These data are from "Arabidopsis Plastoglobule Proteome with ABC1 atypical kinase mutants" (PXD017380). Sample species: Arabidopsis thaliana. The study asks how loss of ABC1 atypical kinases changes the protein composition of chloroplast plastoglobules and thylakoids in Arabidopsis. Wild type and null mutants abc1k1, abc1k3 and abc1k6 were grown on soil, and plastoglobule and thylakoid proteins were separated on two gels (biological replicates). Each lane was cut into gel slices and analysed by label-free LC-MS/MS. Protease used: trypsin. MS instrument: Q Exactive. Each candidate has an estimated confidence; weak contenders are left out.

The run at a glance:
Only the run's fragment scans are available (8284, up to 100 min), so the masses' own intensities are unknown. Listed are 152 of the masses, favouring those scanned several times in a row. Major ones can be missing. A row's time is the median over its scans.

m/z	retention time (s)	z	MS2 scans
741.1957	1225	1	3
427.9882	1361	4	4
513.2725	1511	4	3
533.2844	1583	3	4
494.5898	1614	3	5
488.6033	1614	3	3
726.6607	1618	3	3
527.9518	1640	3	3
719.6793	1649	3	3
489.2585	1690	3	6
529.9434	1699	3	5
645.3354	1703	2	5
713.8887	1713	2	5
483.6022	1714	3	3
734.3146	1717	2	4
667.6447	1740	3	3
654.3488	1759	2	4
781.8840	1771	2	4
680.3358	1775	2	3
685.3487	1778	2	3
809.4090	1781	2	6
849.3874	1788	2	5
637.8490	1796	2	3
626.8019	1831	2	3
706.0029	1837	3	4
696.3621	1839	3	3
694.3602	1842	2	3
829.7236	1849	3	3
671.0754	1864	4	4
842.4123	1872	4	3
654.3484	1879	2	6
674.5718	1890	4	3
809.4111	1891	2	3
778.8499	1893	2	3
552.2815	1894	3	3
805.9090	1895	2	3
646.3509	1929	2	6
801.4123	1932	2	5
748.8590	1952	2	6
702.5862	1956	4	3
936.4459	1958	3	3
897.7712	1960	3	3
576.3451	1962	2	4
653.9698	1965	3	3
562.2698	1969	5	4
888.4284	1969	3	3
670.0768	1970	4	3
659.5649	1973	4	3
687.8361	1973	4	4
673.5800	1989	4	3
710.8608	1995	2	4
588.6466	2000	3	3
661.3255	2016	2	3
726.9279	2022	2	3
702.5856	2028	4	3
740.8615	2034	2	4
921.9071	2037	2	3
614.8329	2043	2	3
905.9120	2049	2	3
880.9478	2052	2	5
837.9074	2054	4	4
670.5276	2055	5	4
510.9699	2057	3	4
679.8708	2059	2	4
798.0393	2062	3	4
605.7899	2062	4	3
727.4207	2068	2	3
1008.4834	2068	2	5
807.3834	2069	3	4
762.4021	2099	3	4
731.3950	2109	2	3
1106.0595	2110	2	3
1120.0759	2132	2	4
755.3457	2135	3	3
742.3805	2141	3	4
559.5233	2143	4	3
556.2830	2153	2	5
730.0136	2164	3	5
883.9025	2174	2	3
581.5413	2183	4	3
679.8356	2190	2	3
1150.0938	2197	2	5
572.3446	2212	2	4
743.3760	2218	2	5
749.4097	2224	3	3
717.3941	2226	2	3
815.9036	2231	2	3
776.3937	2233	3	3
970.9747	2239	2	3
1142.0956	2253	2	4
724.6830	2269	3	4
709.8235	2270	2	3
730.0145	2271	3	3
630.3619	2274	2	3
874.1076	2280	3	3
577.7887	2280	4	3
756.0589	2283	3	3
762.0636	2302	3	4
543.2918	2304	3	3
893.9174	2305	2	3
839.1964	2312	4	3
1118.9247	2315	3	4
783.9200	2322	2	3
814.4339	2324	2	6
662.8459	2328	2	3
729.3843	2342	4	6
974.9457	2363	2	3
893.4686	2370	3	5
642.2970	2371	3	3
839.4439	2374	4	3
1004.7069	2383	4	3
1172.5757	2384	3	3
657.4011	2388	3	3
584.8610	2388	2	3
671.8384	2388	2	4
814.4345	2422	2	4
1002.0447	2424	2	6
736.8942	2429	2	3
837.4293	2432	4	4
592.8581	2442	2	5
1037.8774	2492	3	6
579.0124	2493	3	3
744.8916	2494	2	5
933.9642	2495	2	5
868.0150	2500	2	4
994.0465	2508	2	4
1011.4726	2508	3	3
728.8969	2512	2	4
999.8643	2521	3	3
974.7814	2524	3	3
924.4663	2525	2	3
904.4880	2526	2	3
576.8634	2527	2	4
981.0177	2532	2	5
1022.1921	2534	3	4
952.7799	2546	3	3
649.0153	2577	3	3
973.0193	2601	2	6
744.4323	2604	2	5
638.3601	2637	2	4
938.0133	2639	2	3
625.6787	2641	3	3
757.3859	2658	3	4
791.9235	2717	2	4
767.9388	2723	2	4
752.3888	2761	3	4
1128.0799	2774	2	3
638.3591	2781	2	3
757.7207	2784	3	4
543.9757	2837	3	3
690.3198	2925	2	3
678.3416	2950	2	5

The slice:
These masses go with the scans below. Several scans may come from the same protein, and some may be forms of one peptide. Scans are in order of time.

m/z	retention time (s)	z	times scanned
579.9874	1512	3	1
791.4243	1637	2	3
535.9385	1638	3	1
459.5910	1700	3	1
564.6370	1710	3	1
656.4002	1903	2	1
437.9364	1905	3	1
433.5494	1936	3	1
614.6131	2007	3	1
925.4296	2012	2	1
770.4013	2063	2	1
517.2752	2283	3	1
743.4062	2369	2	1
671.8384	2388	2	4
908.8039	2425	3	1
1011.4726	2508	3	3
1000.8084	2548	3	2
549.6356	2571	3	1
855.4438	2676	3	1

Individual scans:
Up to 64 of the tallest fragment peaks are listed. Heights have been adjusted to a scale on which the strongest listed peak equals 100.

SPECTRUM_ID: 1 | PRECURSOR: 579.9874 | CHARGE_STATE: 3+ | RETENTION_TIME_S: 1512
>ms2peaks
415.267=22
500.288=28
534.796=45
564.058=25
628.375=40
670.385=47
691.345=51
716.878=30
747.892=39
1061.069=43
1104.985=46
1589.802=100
Assignments: 670.385 y6, 500.288 b4, 628.375 b5, 534.796 b9²⁺, 691.345 b12²⁺, 747.892 b13²⁺
Top hit: RTIEKPVEDPSELPK (confidence 90%)
Protein: Glutamine synthetase, chloroplastic/mitochondrial (GLN2, Q43127)

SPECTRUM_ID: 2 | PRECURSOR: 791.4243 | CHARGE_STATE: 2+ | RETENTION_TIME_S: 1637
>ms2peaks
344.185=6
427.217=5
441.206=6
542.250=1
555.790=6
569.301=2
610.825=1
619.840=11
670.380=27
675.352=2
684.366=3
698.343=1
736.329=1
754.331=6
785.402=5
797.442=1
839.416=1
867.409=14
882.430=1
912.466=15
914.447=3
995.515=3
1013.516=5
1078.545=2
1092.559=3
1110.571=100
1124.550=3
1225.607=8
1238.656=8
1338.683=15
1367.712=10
Assignments: 670.380 y6, 785.402 y7, 914.447 y8, 1013.516 y9, 1110.571 y10, 555.790 y10²⁺, 1238.656 y11, 619.840 y11²⁺, 1367.712 y12, 684.366 y12²⁺, 344.185 b3, 797.442 b7, 912.466 b8, 1225.607 b11, 1338.683 b12, 995.515 y9-H2O, 1092.559 y10-H2O, 610.825 y11-H2O²⁺, 675.352 y12-H2O²⁺, 1078.545 b10-H2O, 427.217 int PSEL
Top hit: TIEKPVEDPSELPK (confidence 99%)
Protein: Glutamine synthetase, chloroplastic/mitochondrial (GLN2, Q43127)

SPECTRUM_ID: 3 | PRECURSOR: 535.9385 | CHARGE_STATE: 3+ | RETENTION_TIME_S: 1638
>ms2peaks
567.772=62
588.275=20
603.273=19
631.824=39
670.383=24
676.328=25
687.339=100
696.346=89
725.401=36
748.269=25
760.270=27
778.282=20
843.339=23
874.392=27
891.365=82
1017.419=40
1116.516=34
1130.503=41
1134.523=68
Assignments: 670.383 y6, 1134.523 y10, 567.772 y10²⁺, 631.824 y11²⁺, 696.346 y12²⁺, 1116.516 y10-H2O, 687.339 y12-H2O²⁺
Top hit: TIEKPVEDPSELPK + an aluminium ion in place of three protons (+23.958 Da) (site open) (confidence 40%); alternatively another sequence or form (confidence 60%)
Protein: Glutamine synthetase, chloroplastic/mitochondrial (GLN2, Q43127), if the peptide is right

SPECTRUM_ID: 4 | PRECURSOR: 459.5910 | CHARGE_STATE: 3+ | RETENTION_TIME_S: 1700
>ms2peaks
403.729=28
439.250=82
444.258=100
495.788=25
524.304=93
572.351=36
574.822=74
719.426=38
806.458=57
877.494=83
Assignments: 444.258 y4, 572.351 y5, 719.426 y6, 806.458 y7, 403.729 y7²⁺, 877.494 y8, 439.250 y8²⁺, 495.788 y9²⁺, 524.304 y10²⁺, 574.822 y11²⁺
Top hit: EVTGIASFKPATR (confidence 99%)
Protein: Acyl-coenzyme A oxidase 4, peroxisomal (ACX4, Q96329)

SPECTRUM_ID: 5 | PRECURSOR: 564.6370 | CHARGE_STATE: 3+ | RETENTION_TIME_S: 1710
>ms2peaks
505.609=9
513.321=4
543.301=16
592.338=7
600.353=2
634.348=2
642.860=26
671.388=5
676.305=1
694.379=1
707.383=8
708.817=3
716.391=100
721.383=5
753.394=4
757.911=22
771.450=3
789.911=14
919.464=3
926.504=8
Assignments: 513.321 y4, 600.353 y5, 671.388 y6, 926.504 y9, 592.338 y11²⁺, 642.860 y12²⁺, 716.391 y13²⁺, 789.911 y14²⁺, 634.348 y12-NH3²⁺, 707.383 y13-H2O²⁺, 757.911 y14-CH4SO²⁺
Top hit: LM(+15.99)FTTRPGTASPIQR (confidence 99%)
Protein: Probable plastid-lipid-associated protein 12, chloroplastic (PAP12, Q8LAP6)

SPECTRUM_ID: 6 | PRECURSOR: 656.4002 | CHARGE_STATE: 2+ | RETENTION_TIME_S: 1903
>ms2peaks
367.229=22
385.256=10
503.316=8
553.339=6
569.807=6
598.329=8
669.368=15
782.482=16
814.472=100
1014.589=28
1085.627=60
Assignments: 503.316 y4, 814.472 y7, 1014.589 y9, 1085.627 y10, 367.229 b4-H2O
Top hit: ILASIPVDLKDK (confidence 90%)
Protein: Peptidyl-prolyl cis-trans isomerase CYP37, chloroplastic (CYP37, P82869)

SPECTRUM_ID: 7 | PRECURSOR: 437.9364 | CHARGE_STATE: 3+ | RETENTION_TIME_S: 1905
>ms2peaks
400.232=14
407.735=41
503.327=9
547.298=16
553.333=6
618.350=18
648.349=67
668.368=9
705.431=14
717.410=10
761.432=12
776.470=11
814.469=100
Assignments: 503.327 y4, 618.350 y5, 717.410 y6, 814.469 y7, 407.735 y7²⁺, 553.333 int PVDLK, 668.368 int PVDLKD
Top hit: ILASIPVDLKDK (confidence 90%)
Protein: Peptidyl-prolyl cis-trans isomerase CYP37, chloroplastic (CYP37, P82869)

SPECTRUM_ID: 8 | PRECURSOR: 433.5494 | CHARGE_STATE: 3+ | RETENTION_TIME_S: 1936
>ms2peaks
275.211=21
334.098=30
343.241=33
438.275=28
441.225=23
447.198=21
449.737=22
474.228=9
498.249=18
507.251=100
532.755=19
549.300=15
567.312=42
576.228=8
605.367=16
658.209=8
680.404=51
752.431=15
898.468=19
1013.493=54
Assignments: 898.468 y7, 449.737 y7²⁺, 1013.493 y8, 507.251 y8²⁺, 441.225 y7-NH3²⁺, 498.249 y8-H2O²⁺
Top hit: EVGDDAMHRLR (confidence 45%); alternatively another sequence or form (confidence 55%)
Protein: 3-hydroxyacyl-CoA dehydrogenase family protein (At3g15290, Q9LDF5), if the peptide is right

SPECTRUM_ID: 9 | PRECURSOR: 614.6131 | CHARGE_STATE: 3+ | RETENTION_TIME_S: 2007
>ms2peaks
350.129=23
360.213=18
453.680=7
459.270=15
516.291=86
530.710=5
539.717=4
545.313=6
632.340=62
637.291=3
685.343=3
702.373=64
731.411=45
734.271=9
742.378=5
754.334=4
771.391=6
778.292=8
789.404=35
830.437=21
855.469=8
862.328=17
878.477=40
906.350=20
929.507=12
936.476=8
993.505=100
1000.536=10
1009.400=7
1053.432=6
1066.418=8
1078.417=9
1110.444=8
Assignments: 459.270 y4, 516.291 y5, 702.373 y6, 789.404 y7, 936.476 y8, 778.292 b7, 906.350 b8, 453.680 b8²⁺, 1053.432 b9, 685.343 y6-NH3, 771.391 y7-H2O
Top hit: HETASIDQFSWGVANR with an aluminium ion in place of three protons (+23.958 Da) (unlocalised) (confidence 40%); alternatively another sequence or form (confidence 60%)
Protein: Glutamine synthetase, chloroplastic/mitochondrial (GLN2, Q43127), if the peptide is right

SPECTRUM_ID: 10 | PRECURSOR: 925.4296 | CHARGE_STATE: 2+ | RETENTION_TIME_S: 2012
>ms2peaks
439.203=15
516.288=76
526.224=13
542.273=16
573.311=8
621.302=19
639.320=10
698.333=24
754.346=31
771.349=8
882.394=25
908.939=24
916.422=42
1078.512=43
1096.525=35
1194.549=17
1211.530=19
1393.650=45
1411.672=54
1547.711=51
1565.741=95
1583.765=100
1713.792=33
Assignments: 516.288 y5, 1096.525 y9, 1211.530 y10, 1411.672 y12, 1583.765 y14, 439.203 b4, 526.224 b5, 639.320 b6, 754.346 b7, 882.394 b8, 1078.512 y9-H2O, 1194.549 y10-NH3, 1393.650 y12-H2O, 1565.741 y14-H2O, 621.302 b6-H2O, 916.422 p-H2O²⁺
Top hit: HETASIDQFSW(+31.99)GVANR (confidence 35%); alternatively another sequence or form (confidence 65%)
Protein: Glutamine synthetase, chloroplastic/mitochondrial (GLN2, Q43127), if the peptide is right

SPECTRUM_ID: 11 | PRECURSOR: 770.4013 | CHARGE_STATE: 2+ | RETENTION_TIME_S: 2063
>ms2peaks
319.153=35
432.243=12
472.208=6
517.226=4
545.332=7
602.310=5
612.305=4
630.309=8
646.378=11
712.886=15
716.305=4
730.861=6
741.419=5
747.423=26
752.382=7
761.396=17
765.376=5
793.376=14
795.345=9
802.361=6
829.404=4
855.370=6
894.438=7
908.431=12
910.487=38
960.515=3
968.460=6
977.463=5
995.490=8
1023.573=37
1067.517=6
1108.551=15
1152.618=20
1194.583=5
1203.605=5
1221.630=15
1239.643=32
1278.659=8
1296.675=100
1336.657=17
Assignments: 432.243 y4, 545.332 y5, 646.378 y6, 747.423 y7, 910.487 y8, 1023.573 y9, 1152.618 y10, 1239.643 y11, 1296.675 y12, 712.886 y13²⁺, 517.226 b5, 630.309 b6, 793.376 b7, 894.438 b8, 1108.551 b10, 1221.630 b11, 1336.657 b12, 1278.659 y12-H2O, 612.305 b6-H2O, 977.463 b9-H2O, 1203.605 b11-H2O, 602.310 b11-H2O²⁺, 765.376 a7, 761.396 p-H2O²⁺
Top hit: DKGSELYTTLIDGK (confidence 99%)
Protein: Peptidyl-prolyl cis-trans isomerase CYP37, chloroplastic (CYP37, P82869)

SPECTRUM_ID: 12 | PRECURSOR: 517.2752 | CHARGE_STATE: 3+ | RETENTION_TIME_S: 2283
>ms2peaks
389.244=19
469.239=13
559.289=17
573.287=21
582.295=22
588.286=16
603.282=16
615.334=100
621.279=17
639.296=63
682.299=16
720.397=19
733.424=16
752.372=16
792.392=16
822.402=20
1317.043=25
Assignments: 389.244 y3, 639.296 y5, 752.372 y6, 582.295 y10²⁺, 621.279 y5-H2O, 573.287 y10-H2O²⁺
Top hit: SSVLPNSIIPELEK and an aluminium ion in place of three protons (+23.958 Da), position not fixed by the fragments (confidence 40%); alternatively another sequence or form (confidence 60%)
Protein: Violaxanthin de-epoxidase, chloroplastic (VDE1, Q39249), if the peptide is right

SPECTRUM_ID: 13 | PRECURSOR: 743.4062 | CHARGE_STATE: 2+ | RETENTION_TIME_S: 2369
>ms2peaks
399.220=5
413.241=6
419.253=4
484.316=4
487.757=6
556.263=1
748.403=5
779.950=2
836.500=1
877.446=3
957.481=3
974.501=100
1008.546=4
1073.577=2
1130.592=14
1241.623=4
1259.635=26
Assignments: 748.403 y6, 877.446 y7, 974.501 y8, 487.757 y8²⁺, 1073.577 y9, 1130.592 y10, 1259.635 y11, 413.241 b4, 957.481 y8-NH3, 1241.623 y11-H2O, 556.263 int PETLD
Top hit: LIEGVPETLDMLR (confidence 99%)
Protein: Phosphoglycolate phosphatase 1B, chloroplastic (PGLP1B, P0DKC4) (or a close relative)

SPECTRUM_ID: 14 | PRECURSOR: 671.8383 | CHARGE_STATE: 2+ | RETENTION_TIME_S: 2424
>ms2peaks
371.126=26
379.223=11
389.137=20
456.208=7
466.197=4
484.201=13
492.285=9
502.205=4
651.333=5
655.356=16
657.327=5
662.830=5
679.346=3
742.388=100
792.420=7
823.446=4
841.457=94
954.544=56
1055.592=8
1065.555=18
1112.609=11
Assignments: 492.285 y4, 655.356 y5, 742.388 y6, 841.457 y7, 954.544 y8, 1055.592 y9, 1112.609 y10, 389.137 b4, 502.205 b5, 823.446 y7-H2O, 371.126 b4-H2O, 484.201 b5-H2O, 662.830 p-H2O²⁺
Top hit: DDGTLVSYIGFR (confidence 99%)
Protein: Glutamate dehydrogenase 2 (GDH2, Q38946)

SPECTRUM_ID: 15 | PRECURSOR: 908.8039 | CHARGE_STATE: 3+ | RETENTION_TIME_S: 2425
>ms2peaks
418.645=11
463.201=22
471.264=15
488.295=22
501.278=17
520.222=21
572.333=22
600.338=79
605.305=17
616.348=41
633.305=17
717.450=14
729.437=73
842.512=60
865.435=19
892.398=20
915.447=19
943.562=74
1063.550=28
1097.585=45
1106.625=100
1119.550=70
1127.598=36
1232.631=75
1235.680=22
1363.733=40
Assignments: 616.348 y5, 729.437 y6, 842.512 y7, 943.562 y8, 1106.625 y9, 1235.680 y10, 1363.733 y11, 600.338 b6, 915.447 b8, 1119.550 b10, 1232.631 b11, 471.264 y4-NH3, 463.201 int PW(+31.99)F, 520.222 int PW(+31.99)FG, 633.305 int PW(+31.99)FGI
Top hit: KVSGEVPW(+31.99)FGIEQEYTLLQQNVK (confidence 85%); alternatively another sequence or form (confidence 15%)
Protein: Glutamine synthetase, chloroplastic/mitochondrial (GLN2, Q43127)

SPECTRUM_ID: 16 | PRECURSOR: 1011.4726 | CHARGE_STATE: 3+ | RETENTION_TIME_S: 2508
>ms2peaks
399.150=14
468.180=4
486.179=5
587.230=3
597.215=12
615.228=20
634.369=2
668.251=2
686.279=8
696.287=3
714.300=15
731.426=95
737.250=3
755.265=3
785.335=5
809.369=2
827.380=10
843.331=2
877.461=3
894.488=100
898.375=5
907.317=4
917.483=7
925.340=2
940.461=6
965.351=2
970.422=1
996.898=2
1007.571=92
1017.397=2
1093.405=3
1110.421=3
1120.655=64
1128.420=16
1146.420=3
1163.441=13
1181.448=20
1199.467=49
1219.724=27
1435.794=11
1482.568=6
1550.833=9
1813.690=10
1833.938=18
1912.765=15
Assignments: 634.369 y5, 731.426 y6, 894.488 y7, 1007.571 y8, 1120.655 y9, 1219.724 y10, 1435.794 y12, 1550.833 y13, 1833.938 y16, 917.483 y16²⁺, 755.265 b6, 1128.420 b10, 1199.467 b11, 1482.568 b14, 1813.690 b17, 1912.765 b18, 877.461 y7-NH3, 737.250 b6-H2O, 925.340 b8-H2O, 1110.421 b10-H2O, 1181.448 b11-H2O, 468.180 a3, 399.150 int PGED, 615.228 int PGEDSE
Top hit: W(+31.99)NYDGSSTGQAPGEDSEVILYPQAIFR (confidence 35%); alternatively another sequence or form (confidence 65%)
Protein: Glutamine synthetase, chloroplastic/mitochondrial (GLN2, Q43127), if the peptide is right

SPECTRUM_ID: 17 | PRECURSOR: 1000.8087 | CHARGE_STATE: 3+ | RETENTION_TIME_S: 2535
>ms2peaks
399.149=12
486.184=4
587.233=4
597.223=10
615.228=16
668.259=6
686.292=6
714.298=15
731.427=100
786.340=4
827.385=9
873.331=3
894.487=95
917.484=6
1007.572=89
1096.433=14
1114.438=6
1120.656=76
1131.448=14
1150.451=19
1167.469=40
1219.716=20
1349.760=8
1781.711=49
Assignments: 731.427 y6, 894.487 y7, 1007.572 y8, 1120.656 y9, 1219.716 y10, 917.484 y16²⁺, 1096.433 b10, 1167.469 b11, 1781.711 b17, 1150.451 b11-NH3, 486.184 int PGEDS, 615.228 int PGEDSE
Top hit: WNYDGSSTGQAPGEDSEVILYPQAIFR (confidence 90%)
Protein: Glutamine synthetase, chloroplastic/mitochondrial (GLN2, Q43127)

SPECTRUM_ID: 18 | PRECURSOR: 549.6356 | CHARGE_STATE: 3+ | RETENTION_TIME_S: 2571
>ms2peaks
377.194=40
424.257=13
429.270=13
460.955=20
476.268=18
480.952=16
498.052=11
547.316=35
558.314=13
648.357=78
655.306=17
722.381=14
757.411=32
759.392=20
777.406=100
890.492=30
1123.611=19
Assignments: 476.268 y4, 547.316 y5, 648.357 y6, 777.406 y7, 890.492 y8, 429.270 b4, 558.314 b5, 757.411 b7, 759.392 y7-H2O
Top hit: TTLLEQALETAVTEK (confidence 99%)
Protein: Rubisco accumulation factor 1.1, chloroplastic (RAF1.1, Q9LKR8)

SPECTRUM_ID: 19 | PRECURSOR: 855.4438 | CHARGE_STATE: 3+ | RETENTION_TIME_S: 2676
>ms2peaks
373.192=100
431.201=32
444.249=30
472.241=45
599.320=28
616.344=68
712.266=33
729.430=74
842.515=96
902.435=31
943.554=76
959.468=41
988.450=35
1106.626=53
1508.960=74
Relative to scan 15, this peptide measures about 160.08 Da lighter. The peaks in common include scan 15's y5, y6, y7, y8 and y9. Shifted by that mass: scan 15's b10 to 959.468 (b9 here).
Assignments: 616.344 y5, 729.430 y6, 842.515 y7, 943.554 y8, 1106.626 y9, 472.241 b5, 902.435 b8, 959.468 b9, 599.320 y5-NH3, 444.249 a5
Top hit: VSGEVPWFGIEQEYTLLQQNVK (confidence 90%)
Protein: Glutamine synthetase, chloroplastic/mitochondrial (GLN2, Q43127)

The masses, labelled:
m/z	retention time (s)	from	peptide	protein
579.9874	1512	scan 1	RTIEKPVEDPSELPK	GLN2
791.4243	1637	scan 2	TIEKPVEDPSELPK	GLN2
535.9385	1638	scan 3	TIEKPVEDPSELPK, carrying an aluminium ion in place of three protons (+23.958 Da) at an undetermined site (only a guess)	GLN2, if the peptide is right
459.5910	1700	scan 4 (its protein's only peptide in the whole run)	EVTGIASFKPATR	ACX4 (rests on one peptide)
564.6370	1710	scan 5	LM(+15.99)FTTRPGTASPIQR	PAP12
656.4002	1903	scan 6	ILASIPVDLKDK	CYP37
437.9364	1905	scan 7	ILASIPVDLKDK	CYP37
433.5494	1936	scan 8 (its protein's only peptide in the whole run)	EVGDDAMHRLR (only a guess)	3-hydroxyacyl-CoA dehydrogenase family protein (Q9LDF5), if the peptide is right (rests on one peptide)
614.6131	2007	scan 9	HETASIDQFSWGVANR with an aluminium ion in place of three protons (+23.958 Da); the site is not settled (only a guess)	GLN2, if the peptide is right
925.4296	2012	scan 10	HETASIDQFSW(+31.99)GVANR (only a guess)	GLN2, if the peptide is right
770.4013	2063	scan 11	DKGSELYTTLIDGK	CYP37
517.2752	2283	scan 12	SSVLPNSIIPELEK, carrying an aluminium ion in place of three protons (+23.958 Da) at an undetermined site (only a guess)	VDE1, if the peptide is right
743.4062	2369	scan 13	LIEGVPETLDMLR	PGLP1B (or a close relative)
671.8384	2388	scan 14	DDGTLVSYIGFR	GDH2
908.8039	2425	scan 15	KVSGEVPW(+31.99)FGIEQEYTLLQQNVK	GLN2
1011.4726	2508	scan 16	W(+31.99)NYDGSSTGQAPGEDSEVILYPQAIFR (only a guess)	GLN2, if the peptide is right
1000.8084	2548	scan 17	WNYDGSSTGQAPGEDSEVILYPQAIFR	GLN2
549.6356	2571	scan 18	TTLLEQALETAVTEK	RAF1.1
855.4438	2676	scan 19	VSGEVPWFGIEQEYTLLQQNVK	GLN2

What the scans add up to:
- Scans 1, 2, 15, 17 and 19: 5 peptides of Glutamine synthetase, chloroplastic/mitochondrial (GLN2, Q43127). These scans cover residues 96-137 and 176-198 of its 430 residues. Scans 3, 9, 10 and 16 may belong here too.
- Scans 6, 7 and 11: 2 peptides of Peptidyl-prolyl cis-trans isomerase CYP37, chloroplastic (CYP37, P82869). These scans cover residues 184-207 of its 466 residues.